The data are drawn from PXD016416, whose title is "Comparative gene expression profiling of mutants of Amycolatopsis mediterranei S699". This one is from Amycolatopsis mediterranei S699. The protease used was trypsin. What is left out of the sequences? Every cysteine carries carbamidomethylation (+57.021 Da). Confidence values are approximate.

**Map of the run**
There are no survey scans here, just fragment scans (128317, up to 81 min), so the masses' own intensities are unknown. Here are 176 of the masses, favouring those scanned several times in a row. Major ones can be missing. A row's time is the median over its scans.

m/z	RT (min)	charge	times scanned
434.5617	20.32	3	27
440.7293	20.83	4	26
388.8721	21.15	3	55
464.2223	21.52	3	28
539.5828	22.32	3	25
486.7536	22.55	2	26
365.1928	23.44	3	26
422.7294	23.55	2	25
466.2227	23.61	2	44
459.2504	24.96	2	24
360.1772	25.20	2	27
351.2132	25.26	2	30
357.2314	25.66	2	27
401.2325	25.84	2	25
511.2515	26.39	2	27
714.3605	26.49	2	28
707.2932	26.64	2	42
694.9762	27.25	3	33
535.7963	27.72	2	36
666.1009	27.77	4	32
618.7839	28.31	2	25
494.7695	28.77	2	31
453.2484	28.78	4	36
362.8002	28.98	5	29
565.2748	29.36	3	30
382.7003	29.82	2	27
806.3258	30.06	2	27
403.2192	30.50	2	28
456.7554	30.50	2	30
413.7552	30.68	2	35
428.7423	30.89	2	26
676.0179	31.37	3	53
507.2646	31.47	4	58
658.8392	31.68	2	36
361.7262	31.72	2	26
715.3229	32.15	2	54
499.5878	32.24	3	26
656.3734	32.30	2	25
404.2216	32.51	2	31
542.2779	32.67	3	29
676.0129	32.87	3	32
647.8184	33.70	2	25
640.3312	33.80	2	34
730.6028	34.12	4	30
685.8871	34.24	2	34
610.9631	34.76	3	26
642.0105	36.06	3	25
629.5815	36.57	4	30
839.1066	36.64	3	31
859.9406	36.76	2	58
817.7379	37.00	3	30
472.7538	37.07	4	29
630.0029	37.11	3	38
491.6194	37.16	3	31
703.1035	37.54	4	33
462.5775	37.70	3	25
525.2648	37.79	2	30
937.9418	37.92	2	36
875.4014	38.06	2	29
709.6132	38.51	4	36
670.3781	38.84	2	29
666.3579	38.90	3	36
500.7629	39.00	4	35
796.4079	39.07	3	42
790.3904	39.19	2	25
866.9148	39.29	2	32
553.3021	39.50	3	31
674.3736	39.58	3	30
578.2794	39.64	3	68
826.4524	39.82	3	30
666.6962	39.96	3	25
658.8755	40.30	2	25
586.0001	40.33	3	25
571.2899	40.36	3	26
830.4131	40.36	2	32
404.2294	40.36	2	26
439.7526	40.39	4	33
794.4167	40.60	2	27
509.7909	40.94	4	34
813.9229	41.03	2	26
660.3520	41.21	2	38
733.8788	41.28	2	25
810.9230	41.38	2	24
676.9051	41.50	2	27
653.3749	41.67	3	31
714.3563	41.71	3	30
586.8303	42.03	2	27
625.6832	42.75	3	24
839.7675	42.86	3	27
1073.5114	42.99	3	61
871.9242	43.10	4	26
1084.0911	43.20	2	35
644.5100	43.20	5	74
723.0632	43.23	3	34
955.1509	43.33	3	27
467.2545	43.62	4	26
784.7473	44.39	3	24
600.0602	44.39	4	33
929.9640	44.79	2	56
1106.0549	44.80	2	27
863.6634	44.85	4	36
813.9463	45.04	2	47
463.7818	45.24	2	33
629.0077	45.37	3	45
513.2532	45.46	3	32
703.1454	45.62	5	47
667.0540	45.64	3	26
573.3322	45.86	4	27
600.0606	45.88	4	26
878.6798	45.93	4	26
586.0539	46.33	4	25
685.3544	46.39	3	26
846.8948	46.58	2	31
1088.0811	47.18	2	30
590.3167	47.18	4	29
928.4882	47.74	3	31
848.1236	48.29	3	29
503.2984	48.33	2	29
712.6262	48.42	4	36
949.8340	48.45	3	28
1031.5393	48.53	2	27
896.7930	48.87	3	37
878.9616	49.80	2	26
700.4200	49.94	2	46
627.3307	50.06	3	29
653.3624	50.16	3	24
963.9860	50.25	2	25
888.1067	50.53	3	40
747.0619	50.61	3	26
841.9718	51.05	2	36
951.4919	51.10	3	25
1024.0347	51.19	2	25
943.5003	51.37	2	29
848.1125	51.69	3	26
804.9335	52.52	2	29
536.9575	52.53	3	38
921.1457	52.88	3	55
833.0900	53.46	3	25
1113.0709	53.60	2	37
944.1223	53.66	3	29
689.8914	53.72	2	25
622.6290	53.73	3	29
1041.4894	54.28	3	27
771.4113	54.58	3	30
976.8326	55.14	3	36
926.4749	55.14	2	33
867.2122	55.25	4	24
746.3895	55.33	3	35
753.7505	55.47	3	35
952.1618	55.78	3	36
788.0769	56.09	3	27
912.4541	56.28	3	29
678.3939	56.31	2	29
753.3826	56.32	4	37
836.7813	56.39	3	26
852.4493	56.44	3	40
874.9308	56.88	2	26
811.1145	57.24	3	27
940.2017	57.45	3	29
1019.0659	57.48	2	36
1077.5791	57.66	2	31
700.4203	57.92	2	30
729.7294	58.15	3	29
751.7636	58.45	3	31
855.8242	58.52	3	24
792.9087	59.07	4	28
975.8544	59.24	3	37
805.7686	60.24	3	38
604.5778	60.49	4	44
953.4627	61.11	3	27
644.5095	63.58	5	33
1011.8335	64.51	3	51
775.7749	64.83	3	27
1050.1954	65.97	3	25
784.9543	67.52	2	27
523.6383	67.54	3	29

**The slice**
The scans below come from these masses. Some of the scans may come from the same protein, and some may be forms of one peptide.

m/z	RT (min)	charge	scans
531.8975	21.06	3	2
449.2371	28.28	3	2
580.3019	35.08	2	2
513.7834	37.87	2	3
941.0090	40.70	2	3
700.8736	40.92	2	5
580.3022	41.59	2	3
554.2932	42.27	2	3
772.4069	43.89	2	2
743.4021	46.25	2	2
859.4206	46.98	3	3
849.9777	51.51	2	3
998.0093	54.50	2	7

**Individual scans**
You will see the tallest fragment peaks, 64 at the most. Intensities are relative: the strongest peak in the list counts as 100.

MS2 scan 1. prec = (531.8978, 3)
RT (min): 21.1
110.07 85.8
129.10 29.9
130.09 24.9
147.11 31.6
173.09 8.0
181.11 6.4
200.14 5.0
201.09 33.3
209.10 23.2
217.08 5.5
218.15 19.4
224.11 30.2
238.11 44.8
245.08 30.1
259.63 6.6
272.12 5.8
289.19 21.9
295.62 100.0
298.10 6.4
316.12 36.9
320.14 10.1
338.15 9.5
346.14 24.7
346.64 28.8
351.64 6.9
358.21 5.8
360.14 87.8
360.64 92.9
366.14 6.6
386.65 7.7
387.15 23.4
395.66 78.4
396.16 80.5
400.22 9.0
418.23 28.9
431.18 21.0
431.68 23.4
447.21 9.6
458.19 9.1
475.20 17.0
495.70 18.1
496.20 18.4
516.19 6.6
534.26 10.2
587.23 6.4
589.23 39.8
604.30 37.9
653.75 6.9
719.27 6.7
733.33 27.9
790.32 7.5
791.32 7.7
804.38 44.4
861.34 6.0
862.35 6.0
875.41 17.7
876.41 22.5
Peak identities:
- b_5(2+), 295.62
- b_6(2+), 360.14
- Imm-H, 110.07
- b_7(2+)+i, 396.16
- b_7(2+), 395.66
- b_4(2+), 238.11
- y_8, 804.38
- y_6, 604.30
- int DEA, 316.12
- int AE, 201.09
- y_1, 147.11
- int DE, 245.08
- y_1-H2O, 129.10
- y_4, 418.23
- y_7, 733.33
- y_1-NH3, 130.09
- int DEAA, 387.15
- b_2, 209.10
- y_3, 289.19
- b_8(2+), 431.18
- y_2, 218.15
- b_9(2+)+i, 496.20
- b_9(2+), 495.70
- y_9, 875.41
- b_4, 475.20
- b_3-H2O, 320.14
- a_4, 447.21
- b_3, 338.15
- y_4-H2O, 400.22
- int AE-CO, 173.09
- b_7-H2O(2+), 386.65
- b_7+i, 791.32
- b_7, 790.32
- b_6, 719.27
- a_2, 181.11
- int DEA-H2O, 298.10
- int EAA, 272.12
- int DE-CO, 217.08
- y_2-H2O, 200.14
Call: HAEHDEAAEADEAAK
Posterior probability: 99%
From: Uncharacterized protein (RAM_41210, A0A9R0UD84)

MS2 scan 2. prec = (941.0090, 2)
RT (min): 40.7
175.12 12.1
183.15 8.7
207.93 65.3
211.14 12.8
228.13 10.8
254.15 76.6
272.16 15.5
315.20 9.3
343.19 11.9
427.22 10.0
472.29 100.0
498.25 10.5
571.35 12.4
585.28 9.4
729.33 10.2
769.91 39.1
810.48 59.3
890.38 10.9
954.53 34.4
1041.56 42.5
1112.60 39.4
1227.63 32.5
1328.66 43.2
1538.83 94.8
Peak identities:
- y_4, 472.29
- y_16, 1538.83
- b_3-H2O, 254.15
- y_8, 810.48
- y_14, 1328.66
- y_11, 1041.56
- y_12, 1112.60
- y_16(2+), 769.91
- y_10, 954.53
- y_13, 1227.63
- b_3, 272.16
- int PL, 211.14
- y_5, 571.35
- y_1, 175.12
- b_4, 343.19
- int PLTDA, 498.25
- int PLTDAS, 585.28
- a_4, 315.20
- int PL-CO, 183.15
Call: ATVAPLTDASGSPAAVPTVR
Posterior probability: 99%
From: DNA recombination protein RmuC (RAM_41375, A0A9R0P5R3)

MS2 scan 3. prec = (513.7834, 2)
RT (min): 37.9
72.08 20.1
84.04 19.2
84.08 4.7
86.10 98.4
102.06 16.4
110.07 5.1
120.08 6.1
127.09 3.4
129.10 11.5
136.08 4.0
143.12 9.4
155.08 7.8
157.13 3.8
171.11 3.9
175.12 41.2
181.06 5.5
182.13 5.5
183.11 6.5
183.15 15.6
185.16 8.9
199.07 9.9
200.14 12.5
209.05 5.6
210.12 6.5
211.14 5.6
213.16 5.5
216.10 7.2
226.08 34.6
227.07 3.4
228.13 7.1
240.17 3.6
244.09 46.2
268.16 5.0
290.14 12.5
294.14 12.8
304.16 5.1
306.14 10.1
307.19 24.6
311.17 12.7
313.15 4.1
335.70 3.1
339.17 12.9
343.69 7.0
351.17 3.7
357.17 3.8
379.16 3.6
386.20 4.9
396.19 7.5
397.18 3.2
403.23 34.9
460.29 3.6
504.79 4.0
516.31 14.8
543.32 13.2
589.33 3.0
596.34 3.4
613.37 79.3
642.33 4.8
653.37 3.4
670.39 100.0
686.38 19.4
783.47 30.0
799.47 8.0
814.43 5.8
Peak identities:
- y_6, 670.39
- Imm-L/I, 86.10
- y_5, 613.37
- b_2, 244.09
- y_1, 175.12
- y_3, 403.23
- b_2-H2O, 226.08
- y_7, 783.47
- y_5(2+), 307.19
- Imm-E-H2O, 84.04
- a_1, 102.06
- int PI-CO, 183.15
- y_4, 516.31
- b_3-H2O, 339.17
- int NL-CO, 200.14
- y_2, 290.14
- int LG-CO, 143.12
- int GP, 155.08
- b_4-H2O, 396.19
- a_2, 216.10
- int NL, 228.13
- int PI, 211.14
- int LGP, 268.16
- y_3-NH3, 386.20
- int LG, 171.11
- b_3, 357.17
- b_2-NH3, 227.07
- int GP-CO, 127.09
- y_5-NH3, 596.34
- y_6(2+), 335.70
Call: ENLGPILDR
Posterior probability: 99%
From: Dolichol-phosphate mannosyltransferase (RAM_24085, A0A9R0NZ64)

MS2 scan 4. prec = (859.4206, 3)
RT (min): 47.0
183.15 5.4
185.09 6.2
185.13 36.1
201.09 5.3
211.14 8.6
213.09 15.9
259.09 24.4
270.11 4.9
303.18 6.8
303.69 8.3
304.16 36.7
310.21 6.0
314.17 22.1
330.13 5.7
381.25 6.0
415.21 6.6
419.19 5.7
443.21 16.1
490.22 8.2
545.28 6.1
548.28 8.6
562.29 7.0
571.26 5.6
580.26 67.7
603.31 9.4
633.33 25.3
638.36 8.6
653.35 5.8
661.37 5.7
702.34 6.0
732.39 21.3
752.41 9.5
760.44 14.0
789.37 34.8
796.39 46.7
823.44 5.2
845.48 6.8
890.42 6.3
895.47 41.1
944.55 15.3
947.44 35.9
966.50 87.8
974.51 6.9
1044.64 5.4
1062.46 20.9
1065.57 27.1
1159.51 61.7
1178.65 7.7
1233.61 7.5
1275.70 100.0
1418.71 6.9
Peak identities:
- y_11(2+), 580.26
- y_11, 1159.51
- y_2, 304.16
- b_2, 185.13
- y_9, 947.44
- y_7, 789.37
- b_6, 633.33
- int VVD, 314.17
- y_10, 1062.46
- b_9, 944.55
- y_5, 603.31
- int PDVHV, 548.28
- y_4, 490.22
- b_8, 845.48
- y_8, 890.42
- int VDD, 330.13
- y_3, 419.19
- int PDVHVL, 661.37
- y_11-H2O(2+), 571.26
- int PDG, 270.11
Call: ALPDVHVLVVDDGSPDGTGELADER
Posterior probability: 99%
From: Dolichol-phosphate mannosyltransferase (RAM_24085, A0A9R0NZ64)

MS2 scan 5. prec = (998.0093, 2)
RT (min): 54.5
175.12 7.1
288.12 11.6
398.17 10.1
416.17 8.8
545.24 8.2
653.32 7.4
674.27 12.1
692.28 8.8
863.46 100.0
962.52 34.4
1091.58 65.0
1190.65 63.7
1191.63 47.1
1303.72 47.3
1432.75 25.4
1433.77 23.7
Peak identities:
- y_7, 863.46
- y_9, 1091.58
- y_10, 1190.65
- y_11, 1303.72
- y_8, 962.52
- y_12, 1432.75
- b_7-H2O, 674.27
- b_3, 288.12
- b_5-H2O, 398.17
- b_5, 416.17
- b_7, 692.28
- b_6-H2O, 545.24
- y_5, 653.32
- y_1, 175.12
Call: TADAGFEIVEVPITFTER
Posterior probability: 99%
From: Dolichol-phosphate mannosyltransferase (RAM_24085, A0A9R0NZ64)

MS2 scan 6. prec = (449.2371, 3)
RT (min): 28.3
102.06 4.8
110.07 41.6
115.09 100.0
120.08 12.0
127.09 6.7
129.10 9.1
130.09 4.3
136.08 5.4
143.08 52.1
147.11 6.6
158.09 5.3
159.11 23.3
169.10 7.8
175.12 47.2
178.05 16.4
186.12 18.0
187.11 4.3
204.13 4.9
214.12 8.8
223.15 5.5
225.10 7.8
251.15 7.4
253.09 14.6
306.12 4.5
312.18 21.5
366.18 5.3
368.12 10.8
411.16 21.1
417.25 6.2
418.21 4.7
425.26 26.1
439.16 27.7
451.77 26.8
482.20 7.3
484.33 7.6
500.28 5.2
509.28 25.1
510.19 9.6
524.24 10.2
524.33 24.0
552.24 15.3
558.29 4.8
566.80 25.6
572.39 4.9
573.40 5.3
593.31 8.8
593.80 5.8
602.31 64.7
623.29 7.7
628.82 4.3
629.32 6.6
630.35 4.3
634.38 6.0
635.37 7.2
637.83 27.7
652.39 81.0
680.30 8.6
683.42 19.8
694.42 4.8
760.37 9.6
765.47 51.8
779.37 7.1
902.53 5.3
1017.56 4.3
Peak identities:
- a_2, 115.09
- y_5, 652.39
- y_10(2+), 602.31
- b_2, 143.08
- y_6, 765.47
- y_1, 175.12
- Imm-H, 110.07
- y_11(2+), 637.83
- int ADDH, 439.16
- y_7(2+), 451.77
- y_3, 425.26
- y_9(2+), 566.80
- y_8(2+), 509.28
- y_4, 524.33
- y_2, 312.18
- a_3, 186.12
- int DH, 253.09
- int DDH, 368.12
- b_3, 214.12
- y_10-H2O(2+), 593.31
- int DH-CO, 225.10
- int HI, 251.15
- y_5-NH3, 635.37
- y_11-NH3(2+), 629.32
- y_10-NH3(2+), 593.80
- int HI-CO, 223.15
- y_1-NH3, 158.09
- int DHI, 366.18
- y_7, 902.53
- y_8-H2O(2+), 500.28
- y_9-NH3(2+), 558.29
- y_8, 1017.56
- y_11-H2O(2+), 628.82
Call: AAADDHIQVLHR
Posterior probability: 99%
From: Dolichol-phosphate mannosyltransferase (RAM_24085, A0A9R0NZ64)

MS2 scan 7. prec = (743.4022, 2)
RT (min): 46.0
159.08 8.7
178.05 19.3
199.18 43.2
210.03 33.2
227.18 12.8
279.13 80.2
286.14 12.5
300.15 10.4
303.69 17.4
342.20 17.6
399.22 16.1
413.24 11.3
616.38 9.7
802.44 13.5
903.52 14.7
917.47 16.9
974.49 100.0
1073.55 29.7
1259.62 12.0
Peak identities:
- y_10, 974.49
- a_2, 199.18
- y_11, 1073.55
- b_3, 342.20
- y_9, 917.47
- int LDAV, 399.22
- y_8, 802.44
- b_2, 227.18
- int DAV, 286.14
- y_13, 1259.62
- b_4, 413.24
- int LDA, 300.15
- y_6, 616.38
Call: LLDAVGDADLAIGSR
Posterior probability: 99%
From: Dolichol-phosphate mannosyltransferase (RAM_24085, A0A9R0NZ64)

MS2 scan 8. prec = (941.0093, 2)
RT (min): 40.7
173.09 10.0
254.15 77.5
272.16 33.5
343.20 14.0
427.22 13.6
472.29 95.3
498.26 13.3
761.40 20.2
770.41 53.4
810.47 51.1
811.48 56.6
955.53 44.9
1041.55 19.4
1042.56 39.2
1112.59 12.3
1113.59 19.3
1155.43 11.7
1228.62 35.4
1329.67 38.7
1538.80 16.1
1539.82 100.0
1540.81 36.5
The same precursor as scan 2 and at about the same time. Shared peaks include scan 2's b_3, b_4, y_4, y_8, y_11, y_12 and y_16.
Peak identities:
- y_4, 472.29
- b_3-H2O, 254.15
- y_8, 810.47
- b_3, 272.16
- y_16-NH3(2+), 761.40
- y_11, 1041.55
- y_16, 1538.80
- b_4, 343.20
- int PLTD, 427.22
- int PLTDA, 498.26
- y_12, 1112.59
- b_2, 173.09
Call: ATVAPLTDASGSPAAVPTVR
Posterior probability: 90%
From: DNA recombination protein RmuC (RAM_41375, A0A9R0P5R3)

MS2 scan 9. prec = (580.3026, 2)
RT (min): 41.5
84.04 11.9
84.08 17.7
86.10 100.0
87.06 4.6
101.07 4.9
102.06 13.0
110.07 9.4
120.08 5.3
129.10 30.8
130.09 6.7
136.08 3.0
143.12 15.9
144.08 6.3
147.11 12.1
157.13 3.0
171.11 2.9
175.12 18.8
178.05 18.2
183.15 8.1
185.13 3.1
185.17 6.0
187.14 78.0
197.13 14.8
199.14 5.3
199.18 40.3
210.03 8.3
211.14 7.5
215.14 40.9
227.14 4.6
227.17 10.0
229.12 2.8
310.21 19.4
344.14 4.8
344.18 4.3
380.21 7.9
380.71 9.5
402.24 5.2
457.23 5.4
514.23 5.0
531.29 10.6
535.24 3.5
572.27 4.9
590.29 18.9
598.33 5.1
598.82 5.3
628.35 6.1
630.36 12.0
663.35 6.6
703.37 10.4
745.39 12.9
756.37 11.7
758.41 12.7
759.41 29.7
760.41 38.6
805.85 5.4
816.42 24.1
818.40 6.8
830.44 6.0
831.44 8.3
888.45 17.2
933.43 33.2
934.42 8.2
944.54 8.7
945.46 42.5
Peak identities:
- Imm-L/I, 86.10
- a_2, 187.14
- y_8, 945.46
- b_2, 215.14
- y_7, 816.42
- y_1, 175.12
- b_2-H2O, 197.13
- Imm-E, 102.06
- y_6, 745.39
- y_5, 630.36
- Imm-E-H2O, 84.04
- y_4, 531.29
- y_3, 402.24
- Imm-Q, 101.07
- int DVE, 344.14
- b_3, 344.18
Call: TLEADVEQVR
Posterior probability: 99%
From: DNA recombination protein RmuC (RAM_41375, A0A9R0P5R3)
Likely interfering peptide: LIDDLGTAADR/2 at m/z 580.30, with b_2 227.17, b_4 457.23, y_6 590.29, y_7 703.37, y_8 818.40, y_9 933.43

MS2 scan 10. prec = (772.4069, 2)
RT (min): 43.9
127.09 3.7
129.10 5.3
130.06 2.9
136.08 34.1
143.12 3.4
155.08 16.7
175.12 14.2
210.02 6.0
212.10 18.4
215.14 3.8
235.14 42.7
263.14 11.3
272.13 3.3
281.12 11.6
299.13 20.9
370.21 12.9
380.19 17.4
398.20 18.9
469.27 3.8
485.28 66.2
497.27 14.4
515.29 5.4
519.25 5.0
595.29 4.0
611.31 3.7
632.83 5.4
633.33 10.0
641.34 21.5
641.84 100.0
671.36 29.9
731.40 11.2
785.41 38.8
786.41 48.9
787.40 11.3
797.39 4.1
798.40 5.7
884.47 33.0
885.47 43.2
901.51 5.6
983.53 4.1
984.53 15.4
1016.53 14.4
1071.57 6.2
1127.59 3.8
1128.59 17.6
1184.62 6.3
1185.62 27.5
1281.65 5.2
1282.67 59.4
Peak identities:
- y_4, 485.28
- a_2, 235.14
- y_6, 785.41
- Imm-Y, 136.08
- y_7, 884.47
- y_5, 671.36
- y_12(2+), 641.34
- int PGGS, 299.13
- int PGGSV, 398.20
- int PGG, 212.10
- int PGGSVV, 497.27
- y_1, 175.12
- b_2, 263.14
- y_11, 1184.62
- y_12-NH3(2+), 632.83
- y_8, 983.53
- y_10, 1127.59
Call: YVPGGSVVNWPVNR
Posterior probability: 99%
From: Dolichol-phosphate mannosyltransferase (RAM_24085, A0A9R0NZ64)

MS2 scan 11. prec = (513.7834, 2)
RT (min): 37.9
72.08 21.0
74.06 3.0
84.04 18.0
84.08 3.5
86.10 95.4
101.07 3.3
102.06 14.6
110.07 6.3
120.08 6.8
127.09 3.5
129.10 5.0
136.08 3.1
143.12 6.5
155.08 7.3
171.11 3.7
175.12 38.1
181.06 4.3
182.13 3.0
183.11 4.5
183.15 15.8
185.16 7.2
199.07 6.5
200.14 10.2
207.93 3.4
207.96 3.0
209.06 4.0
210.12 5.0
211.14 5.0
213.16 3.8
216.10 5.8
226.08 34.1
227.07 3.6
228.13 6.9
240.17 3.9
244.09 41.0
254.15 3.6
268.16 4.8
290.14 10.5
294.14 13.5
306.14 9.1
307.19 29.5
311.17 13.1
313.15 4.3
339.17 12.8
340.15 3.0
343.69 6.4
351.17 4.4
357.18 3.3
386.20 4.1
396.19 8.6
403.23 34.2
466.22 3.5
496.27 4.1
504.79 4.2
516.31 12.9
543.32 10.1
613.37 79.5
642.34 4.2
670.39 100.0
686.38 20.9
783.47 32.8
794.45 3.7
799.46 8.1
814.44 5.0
Same precursor as scan 3 and at about the same time. The peaks in common include that scan's y_1, y_2, y_3, y_4, y_5, y_5(2+), y_6 and y_7.
Peak identities:
- y_6, 670.39
- Imm-L/I, 86.10
- y_5, 613.37
- b_2, 244.09
- y_1, 175.12
- y_3, 403.23
- b_2-H2O, 226.08
- y_7, 783.47
- y_5(2+), 307.19
- Imm-E-H2O, 84.04
- int PI-CO, 183.15
- a_1, 102.06
- y_4, 516.31
- b_3-H2O, 339.17
- y_2, 290.14
- int NL-CO, 200.14
- b_4-H2O, 396.19
- int GP, 155.08
- int NL, 228.13
- int LG-CO, 143.12
- a_2, 216.10
- int PI, 211.14
- int LGP, 268.16
- y_3-NH3, 386.20
- int LG, 171.11
- b_2-NH3, 227.07
- int GP-CO, 127.09
- b_3, 357.18
- b_3-NH3, 340.15
Call: ENLGPILDR
Posterior probability: 99%
From: Dolichol-phosphate mannosyltransferase (RAM_24085, A0A9R0NZ64)

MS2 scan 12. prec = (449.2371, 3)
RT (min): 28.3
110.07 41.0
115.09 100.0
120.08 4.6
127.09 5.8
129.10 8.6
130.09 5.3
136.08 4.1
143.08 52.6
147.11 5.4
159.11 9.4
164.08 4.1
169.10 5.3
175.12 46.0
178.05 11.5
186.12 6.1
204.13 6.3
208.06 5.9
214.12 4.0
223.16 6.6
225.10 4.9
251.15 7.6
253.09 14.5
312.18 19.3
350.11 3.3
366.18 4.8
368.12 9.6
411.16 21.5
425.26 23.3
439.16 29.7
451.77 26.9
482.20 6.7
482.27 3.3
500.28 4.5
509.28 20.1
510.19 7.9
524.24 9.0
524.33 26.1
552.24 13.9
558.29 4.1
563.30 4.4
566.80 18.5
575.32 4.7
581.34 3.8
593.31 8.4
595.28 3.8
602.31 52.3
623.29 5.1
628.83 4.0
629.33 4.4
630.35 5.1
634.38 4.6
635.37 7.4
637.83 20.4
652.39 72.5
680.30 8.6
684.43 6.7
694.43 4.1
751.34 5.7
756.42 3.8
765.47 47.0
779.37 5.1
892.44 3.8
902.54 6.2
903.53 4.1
The same precursor as scan 6 and at about the same time. Recurring here: that scan's y_4, y_5, y_6, y_7(2+), y_8(2+), y_9(2+), y_10(2+) and y_11(2+).
Peak identities:
- a_2, 115.09
- y_5, 652.39
- b_2, 143.08
- y_10(2+), 602.31
- y_6, 765.47
- y_1, 175.12
- Imm-H, 110.07
- int ADDH, 439.16
- y_7(2+), 451.77
- y_4, 524.33
- y_3, 425.26
- y_11(2+), 637.83
- y_8(2+), 509.28
- y_2, 312.18
- y_9(2+), 566.80
- int DH, 253.09
- int DDH, 368.12
- y_10-H2O(2+), 593.31
- int HI, 251.15
- int HI-CO, 223.16
- a_3, 186.12
- int DH-CO, 225.10
- int DHI, 366.18
- y_8-H2O(2+), 500.28
- y_11-H2O(2+)+i, 629.33
- y_9-NH3(2+), 558.29
- y_11-H2O(2+), 628.83
- b_3, 214.12
Call: AAADDHIQVLHR
Posterior probability: 99%
From: Dolichol-phosphate mannosyltransferase (RAM_24085, A0A9R0NZ64)

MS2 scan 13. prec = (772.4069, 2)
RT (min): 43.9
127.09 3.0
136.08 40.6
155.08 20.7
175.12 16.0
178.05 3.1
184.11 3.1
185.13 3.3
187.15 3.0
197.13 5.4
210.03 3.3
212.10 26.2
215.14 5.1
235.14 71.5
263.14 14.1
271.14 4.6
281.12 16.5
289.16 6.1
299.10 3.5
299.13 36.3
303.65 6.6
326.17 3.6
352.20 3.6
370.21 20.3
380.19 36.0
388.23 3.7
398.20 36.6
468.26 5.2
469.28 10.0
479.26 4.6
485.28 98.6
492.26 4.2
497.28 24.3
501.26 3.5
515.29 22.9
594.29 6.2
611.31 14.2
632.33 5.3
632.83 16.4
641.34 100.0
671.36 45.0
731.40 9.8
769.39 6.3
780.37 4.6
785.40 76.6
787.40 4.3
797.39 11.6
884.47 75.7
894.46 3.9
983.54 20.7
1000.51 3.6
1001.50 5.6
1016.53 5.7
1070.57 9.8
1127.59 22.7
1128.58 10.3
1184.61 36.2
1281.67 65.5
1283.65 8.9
Same precursor as scan 10 and at about the same time. The peaks in common include that scan's y_4, y_5, y_6, y_7, y_8, y_10, y_11 and y_12(2+).
Peak identities:
- y_12(2+), 641.34
- y_4, 485.28
- y_6, 785.40
- y_7, 884.47
- a_2, 235.14
- y_12, 1281.67
- y_5, 671.36
- Imm-Y, 136.08
- int PGGSV, 398.20
- int PGGS, 299.13
- y_11, 1184.61
- int PGG, 212.10
- y_10, 1127.59
- int PG, 155.08
- y_8, 983.54
- y_12-NH3(2+), 632.83
- y_1, 175.12
- b_2, 263.14
- y_9, 1070.57
- y_2, 289.16
- int VP, 197.13
- y_12-H2O(2+), 632.33
- y_4-NH3, 468.26
- y_3, 388.23
- int PG-CO, 127.09
Call: YVPGGSVVNWPVNR
Posterior probability: 99%
From: Dolichol-phosphate mannosyltransferase (RAM_24085, A0A9R0NZ64)

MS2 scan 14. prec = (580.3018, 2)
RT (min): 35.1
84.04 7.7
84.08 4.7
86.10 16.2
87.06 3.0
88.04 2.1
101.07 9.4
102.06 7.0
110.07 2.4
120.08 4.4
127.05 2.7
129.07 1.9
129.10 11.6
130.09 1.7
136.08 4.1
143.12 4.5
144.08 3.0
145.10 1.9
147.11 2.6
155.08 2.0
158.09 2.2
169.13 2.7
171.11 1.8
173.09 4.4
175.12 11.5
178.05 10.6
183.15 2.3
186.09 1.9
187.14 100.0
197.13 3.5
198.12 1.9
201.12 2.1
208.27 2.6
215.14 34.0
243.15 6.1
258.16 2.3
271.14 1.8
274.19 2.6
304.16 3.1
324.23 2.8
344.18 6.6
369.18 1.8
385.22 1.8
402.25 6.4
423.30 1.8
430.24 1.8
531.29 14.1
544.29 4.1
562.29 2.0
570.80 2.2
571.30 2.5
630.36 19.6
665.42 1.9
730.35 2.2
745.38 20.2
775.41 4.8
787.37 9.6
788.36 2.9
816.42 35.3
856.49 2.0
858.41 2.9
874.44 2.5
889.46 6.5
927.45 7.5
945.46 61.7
Same precursor as scan 9, but 6 min earlier. Recurring here: that scan's b_3, y_1, y_3, y_4, y_5, y_6, y_7 and y_8.
Peak identities:
- a_2, 187.14
- y_8, 945.46
- y_7, 816.42
- b_2, 215.14
- y_6, 745.38
- y_5, 630.36
- Imm-L/I, 86.10
- y_4, 531.29
- y_1, 175.12
- Imm-Q, 101.07
- Imm-E-H2O, 84.04
- y_8-H2O, 927.45
- Imm-E, 102.06
- b_3, 344.18
- y_3, 402.25
- b_2-H2O, 197.13
- y_2, 274.19
- p-H2O(2+), 571.30
- y_1-NH3, 158.09
- Imm-D, 88.04
- y_3-NH3, 385.22
Call: TLEADVEQVR
Posterior probability: 99%
From: DNA recombination protein RmuC (RAM_41375, A0A9R0P5R3)

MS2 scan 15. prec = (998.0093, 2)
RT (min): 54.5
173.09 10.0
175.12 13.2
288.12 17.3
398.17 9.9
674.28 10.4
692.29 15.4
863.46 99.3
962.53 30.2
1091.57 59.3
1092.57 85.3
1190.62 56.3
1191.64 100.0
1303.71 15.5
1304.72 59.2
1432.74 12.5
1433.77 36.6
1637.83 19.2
Same precursor as scan 5 and at about the same time. Shared peaks include scan 5's b_7, y_1, y_7, y_8, y_9, y_10, y_11 and y_12.
Peak identities:
- y_7, 863.46
- y_9, 1091.57
- y_10, 1190.62
- y_8, 962.53
- b_3, 288.12
- y_11, 1303.71
- b_7, 692.29
- y_1, 175.12
- y_12, 1432.74
- b_7-H2O, 674.28
- b_2, 173.09
- b_5-H2O, 398.17
Call: TADAGFEIVEVPITFTER
Posterior probability: 99%
From: Dolichol-phosphate mannosyltransferase (RAM_24085, A0A9R0NZ64)

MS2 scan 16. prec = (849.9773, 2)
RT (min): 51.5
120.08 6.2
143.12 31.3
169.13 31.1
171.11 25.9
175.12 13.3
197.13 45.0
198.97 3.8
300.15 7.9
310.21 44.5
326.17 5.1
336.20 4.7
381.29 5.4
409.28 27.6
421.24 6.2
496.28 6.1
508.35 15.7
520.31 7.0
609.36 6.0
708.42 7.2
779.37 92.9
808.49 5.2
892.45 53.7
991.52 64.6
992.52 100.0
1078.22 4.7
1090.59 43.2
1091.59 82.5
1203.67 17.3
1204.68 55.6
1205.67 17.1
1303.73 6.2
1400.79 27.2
Peak identities:
- y_6, 779.37
- y_8, 991.52
- y_7, 892.45
- int PV, 197.13
- int PVL, 310.21
- y_9, 1090.59
- a_2, 143.12
- int PV-CO, 169.13
- int PVLV, 409.28
- b_2, 171.11
- y_10, 1203.67
- int PVLVV, 508.35
- y_1, 175.12
- b_3, 300.15
- b_7, 708.42
- b_5, 496.28
- b_6, 609.36
- int EPV, 326.17
Call: GIEPVLVVIPTYNER
Posterior probability: 99%
From: Dolichol-phosphate mannosyltransferase (RAM_24085, A0A9R0NZ64)

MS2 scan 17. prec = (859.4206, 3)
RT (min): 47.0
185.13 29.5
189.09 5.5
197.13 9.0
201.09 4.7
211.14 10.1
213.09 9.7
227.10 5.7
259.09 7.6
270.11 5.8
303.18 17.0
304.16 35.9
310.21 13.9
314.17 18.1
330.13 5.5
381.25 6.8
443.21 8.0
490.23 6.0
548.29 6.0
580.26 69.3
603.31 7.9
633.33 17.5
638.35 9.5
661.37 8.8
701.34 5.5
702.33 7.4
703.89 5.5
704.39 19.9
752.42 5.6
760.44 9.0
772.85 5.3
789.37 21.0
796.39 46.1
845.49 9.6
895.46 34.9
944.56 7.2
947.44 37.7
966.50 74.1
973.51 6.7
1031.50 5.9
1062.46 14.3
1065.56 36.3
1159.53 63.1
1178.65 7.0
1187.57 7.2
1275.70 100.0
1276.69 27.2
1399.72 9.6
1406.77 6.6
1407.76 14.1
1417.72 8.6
Same precursor as scan 4 and at about the same time. The peaks in common include that scan's y_2, y_4, y_5, y_7, y_9, y_10, y_11 and y_11(2+).
Peak identities:
- y_11(2+), 580.26
- y_11, 1159.53
- y_9, 947.44
- y_2, 304.16
- b_2, 185.13
- y_7, 789.37
- int VVD, 314.17
- b_6, 633.33
- y_10, 1062.46
- b_8, 845.49
- b_14-H2O, 1399.72
- b_14, 1417.72
- y_5, 603.31
- y_23-H2O(2+), 1187.57
- b_9, 944.56
- y_4, 490.23
- int PDG, 270.11
- int VDD, 330.13
Call: ALPDVHVLVVDDGSPDGTGELADER
Posterior probability: 90%
From: Dolichol-phosphate mannosyltransferase (RAM_24085, A0A9R0NZ64)

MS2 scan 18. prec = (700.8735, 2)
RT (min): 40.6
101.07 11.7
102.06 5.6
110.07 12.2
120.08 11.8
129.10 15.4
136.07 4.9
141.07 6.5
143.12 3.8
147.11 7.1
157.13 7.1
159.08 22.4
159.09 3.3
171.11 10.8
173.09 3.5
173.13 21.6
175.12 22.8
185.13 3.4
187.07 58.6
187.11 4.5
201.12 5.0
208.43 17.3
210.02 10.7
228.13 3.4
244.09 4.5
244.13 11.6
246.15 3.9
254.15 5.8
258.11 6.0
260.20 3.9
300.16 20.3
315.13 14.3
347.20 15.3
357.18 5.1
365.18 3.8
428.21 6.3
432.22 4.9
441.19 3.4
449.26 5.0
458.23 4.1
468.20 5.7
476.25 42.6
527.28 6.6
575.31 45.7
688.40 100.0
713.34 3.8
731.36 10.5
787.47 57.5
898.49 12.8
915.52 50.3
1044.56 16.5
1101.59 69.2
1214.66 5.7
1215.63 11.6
Peak identities:
- y_6, 688.40
- y_10, 1101.59
- b_2, 187.07
- y_7, 787.47
- y_8, 915.52
- y_5, 575.31
- y_4, 476.25
- y_1, 175.12
- a_2, 159.08
- b_3, 300.16
- y_9, 1044.56
- y_3, 347.20
- int GEQ, 315.13
- y_8-NH3, 898.49
- Imm-Q, 101.07
- int LG, 171.11
- int LGEQ, 428.21
- int EQ, 258.11
- y_11, 1214.66
- b_5-H2O, 468.20
- Imm-E, 102.06
- b_4, 357.18
- y_8-H2O(2+), 449.26
- y_4-H2O, 458.23
- y_2, 246.15
- int LG-CO, 143.12
- b_7, 713.34
- int TA, 173.09
- int QV, 228.13
Call: GELGEQVLVETAR
Posterior probability: 99%
From: DNA recombination protein RmuC (RAM_41375, A0A9R0P5R3)

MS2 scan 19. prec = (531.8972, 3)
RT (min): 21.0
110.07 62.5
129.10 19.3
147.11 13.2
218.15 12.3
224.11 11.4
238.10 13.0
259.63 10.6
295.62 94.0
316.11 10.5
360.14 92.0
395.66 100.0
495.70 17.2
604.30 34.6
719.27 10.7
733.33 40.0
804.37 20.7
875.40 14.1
Same precursor as scan 1 and at about the same time. The peaks in common include scan 1's b_7(2+), b_9(2+), y_1, y_2, y_6, y_7, y_8 and y_9.
Peak identities:
- b_7(2+), 395.66
- b_5(2+), 295.62
- b_6(2+), 360.14
- Imm-H, 110.07
- y_7, 733.33
- y_6, 604.30
- y_8, 804.37
- y_1-H2O, 129.10
- b_9(2+), 495.70
- y_9, 875.40
- y_1, 147.11
- b_4(2+), 238.10
- y_2, 218.15
- b_6, 719.27
Call: HAEHDEAAEADEAAK
Posterior probability: 99%
From: Uncharacterized protein (RAM_41210, A0A9R0UD84)

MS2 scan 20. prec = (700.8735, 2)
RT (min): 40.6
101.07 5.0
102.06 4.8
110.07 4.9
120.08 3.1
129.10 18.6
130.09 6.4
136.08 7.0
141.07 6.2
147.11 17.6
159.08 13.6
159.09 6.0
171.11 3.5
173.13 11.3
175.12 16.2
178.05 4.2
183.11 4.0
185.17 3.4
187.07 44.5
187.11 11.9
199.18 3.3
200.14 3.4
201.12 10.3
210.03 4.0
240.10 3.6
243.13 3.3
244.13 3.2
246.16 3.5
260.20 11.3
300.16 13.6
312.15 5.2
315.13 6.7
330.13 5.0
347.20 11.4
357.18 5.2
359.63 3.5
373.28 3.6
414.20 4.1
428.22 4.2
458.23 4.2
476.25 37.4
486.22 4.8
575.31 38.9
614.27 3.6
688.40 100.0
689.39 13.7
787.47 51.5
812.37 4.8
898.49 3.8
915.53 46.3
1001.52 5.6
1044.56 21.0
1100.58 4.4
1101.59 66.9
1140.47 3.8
Same precursor as scan 18 and at about the same time. Recurring here: that scan's y_3, y_4, y_5, y_6, y_7, y_8, y_9 and y_10.
Peak identities:
- y_6, 688.40
- y_10, 1101.59
- y_7, 787.47
- y_8, 915.53
- b_2, 187.07
- y_5, 575.31
- y_4, 476.25
- y_9, 1044.56
- y_1, 175.12
- b_3, 300.16
- a_2, 159.08
- y_3, 347.20
- int GEQ, 315.13
- b_4, 357.18
- Imm-Q, 101.07
- b_5, 486.22
- Imm-E, 102.06
- y_4-H2O, 458.23
- int LGEQ, 428.22
- int GEQV, 414.20
- y_8-NH3, 898.49
- b_6, 614.27
- y_2, 246.16
- int LG, 171.11
- int EL, 243.13
Call: GELGEQVLVETAR
Posterior probability: 99%
From: DNA recombination protein RmuC (RAM_41375, A0A9R0P5R3)

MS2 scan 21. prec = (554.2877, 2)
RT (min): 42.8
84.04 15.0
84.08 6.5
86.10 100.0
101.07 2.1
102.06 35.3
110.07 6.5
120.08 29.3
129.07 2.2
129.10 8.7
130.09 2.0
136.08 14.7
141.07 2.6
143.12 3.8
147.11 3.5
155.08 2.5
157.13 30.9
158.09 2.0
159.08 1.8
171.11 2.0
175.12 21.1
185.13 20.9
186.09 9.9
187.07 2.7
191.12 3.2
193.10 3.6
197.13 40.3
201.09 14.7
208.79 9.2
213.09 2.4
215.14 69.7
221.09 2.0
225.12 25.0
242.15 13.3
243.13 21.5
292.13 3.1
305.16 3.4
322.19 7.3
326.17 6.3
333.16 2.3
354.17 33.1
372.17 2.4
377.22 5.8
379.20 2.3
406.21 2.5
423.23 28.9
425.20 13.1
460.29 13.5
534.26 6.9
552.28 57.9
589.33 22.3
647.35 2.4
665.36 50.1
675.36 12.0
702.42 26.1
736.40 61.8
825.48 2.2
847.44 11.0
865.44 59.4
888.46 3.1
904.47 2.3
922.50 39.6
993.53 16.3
Peak identities:
- Imm-L/I, 86.10
- a_2, 215.14
- y_6, 736.40
- y_7, 865.44
- y_4, 552.28
- y_5, 665.36
- a_1, 102.06
- b_3-H2O, 354.17
- int AL-CO, 157.13
- Imm-F, 120.08
- y_3, 423.23
- b_2-H2O, 225.12
- b_2, 243.13
- y_1, 175.12
- int AL, 185.13
- Imm-E-H2O, 84.04
- int EA, 201.09
- b_4-H2O, 425.20
- y_7-H2O, 847.44
- y_2, 322.19
- y_4-H2O, 534.26
- y_2-NH3, 305.16
- y_3-NH3, 406.21
- y_5-H2O, 647.35
- b_3, 372.17
- y_1-NH3, 158.09
Call: ELEALETFR
Posterior probability: 99%
From: DNA recombination protein RmuC (RAM_41375, A0A9R0P5R3)

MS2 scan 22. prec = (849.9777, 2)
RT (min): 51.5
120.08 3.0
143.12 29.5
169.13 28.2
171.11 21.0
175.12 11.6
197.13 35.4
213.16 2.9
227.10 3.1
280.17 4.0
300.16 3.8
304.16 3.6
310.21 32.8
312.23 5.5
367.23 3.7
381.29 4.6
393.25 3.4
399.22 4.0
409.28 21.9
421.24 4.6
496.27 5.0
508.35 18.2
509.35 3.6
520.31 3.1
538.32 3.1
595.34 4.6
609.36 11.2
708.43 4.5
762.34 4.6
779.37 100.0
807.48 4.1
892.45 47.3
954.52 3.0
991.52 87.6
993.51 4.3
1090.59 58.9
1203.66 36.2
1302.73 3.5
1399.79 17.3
The same precursor as scan 16 and at about the same time. The peaks in common include scan 16's b_6, b_7, y_1, y_6, y_7, y_8, y_9 and y_10.
Peak identities:
- y_6, 779.37
- y_8, 991.52
- y_9, 1090.59
- y_7, 892.45
- y_10, 1203.66
- int PV, 197.13
- int PVL, 310.21
- a_2, 143.12
- int PV-CO, 169.13
- int PVLV, 409.28
- b_2, 171.11
- int PVLVV, 508.35
- y_12, 1399.79
- y_1, 175.12
- b_6, 609.36
- int VLV, 312.23
- b_5, 496.27
- y_6-NH3, 762.34
- b_7, 708.43
- b_3, 300.16
- y_2, 304.16
- y_11, 1302.73
- int EP, 227.10
- int VL, 213.16
Call: GIEPVLVVIPTYNER
Posterior probability: 99%
From: Dolichol-phosphate mannosyltransferase (RAM_24085, A0A9R0NZ64)

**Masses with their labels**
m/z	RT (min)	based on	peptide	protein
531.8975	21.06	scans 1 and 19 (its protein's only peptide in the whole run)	HAEHDEAAEADEAAK	Uncharacterized protein (A0A9R0UD84) (rests on one peptide)
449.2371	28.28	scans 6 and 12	AAADDHIQVLHR	Dolichol-phosphate mannosyltransferase (A0A9R0NZ64)
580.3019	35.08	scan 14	TLEADVEQVR	DNA recombination protein RmuC (A0A9R0P5R3)
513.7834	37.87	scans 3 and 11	ENLGPILDR	Dolichol-phosphate mannosyltransferase (A0A9R0NZ64)
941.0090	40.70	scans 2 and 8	ATVAPLTDASGSPAAVPTVR	DNA recombination protein RmuC (A0A9R0P5R3)
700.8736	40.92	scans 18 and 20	GELGEQVLVETAR	DNA recombination protein RmuC (A0A9R0P5R3)
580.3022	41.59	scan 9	TLEADVEQVR	DNA recombination protein RmuC (A0A9R0P5R3)
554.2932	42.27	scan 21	ELEALETFR	DNA recombination protein RmuC (A0A9R0P5R3)
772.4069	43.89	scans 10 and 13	YVPGGSVVNWPVNR	Dolichol-phosphate mannosyltransferase (A0A9R0NZ64)
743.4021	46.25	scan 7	LLDAVGDADLAIGSR	Dolichol-phosphate mannosyltransferase (A0A9R0NZ64)
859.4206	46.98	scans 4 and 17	ALPDVHVLVVDDGSPDGTGELADER	Dolichol-phosphate mannosyltransferase (A0A9R0NZ64)
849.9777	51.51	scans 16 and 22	GIEPVLVVIPTYNER	Dolichol-phosphate mannosyltransferase (A0A9R0NZ64)
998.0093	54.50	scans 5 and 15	TADAGFEIVEVPITFTER	Dolichol-phosphate mannosyltransferase (A0A9R0NZ64)

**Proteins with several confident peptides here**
- Scans 2, 8, 9, 14, 18, 20 and 21: 4 peptides of DNA recombination protein RmuC (RAM_41375, A0A9R0P5R3). These scans cover residues 66-78, 222-231 and 265-293 of its 301 residues.
- Scans 3, 4, 5, 6, 7, 10, 11, 12, 13, 15, 16, 17 and 22: 7 peptides of Dolichol-phosphate mannosyltransferase (RAM_24085, A0A9R0NZ64). These scans cover residues 10-33, 37-73, 115-143 and 200-217 of its 255 residues.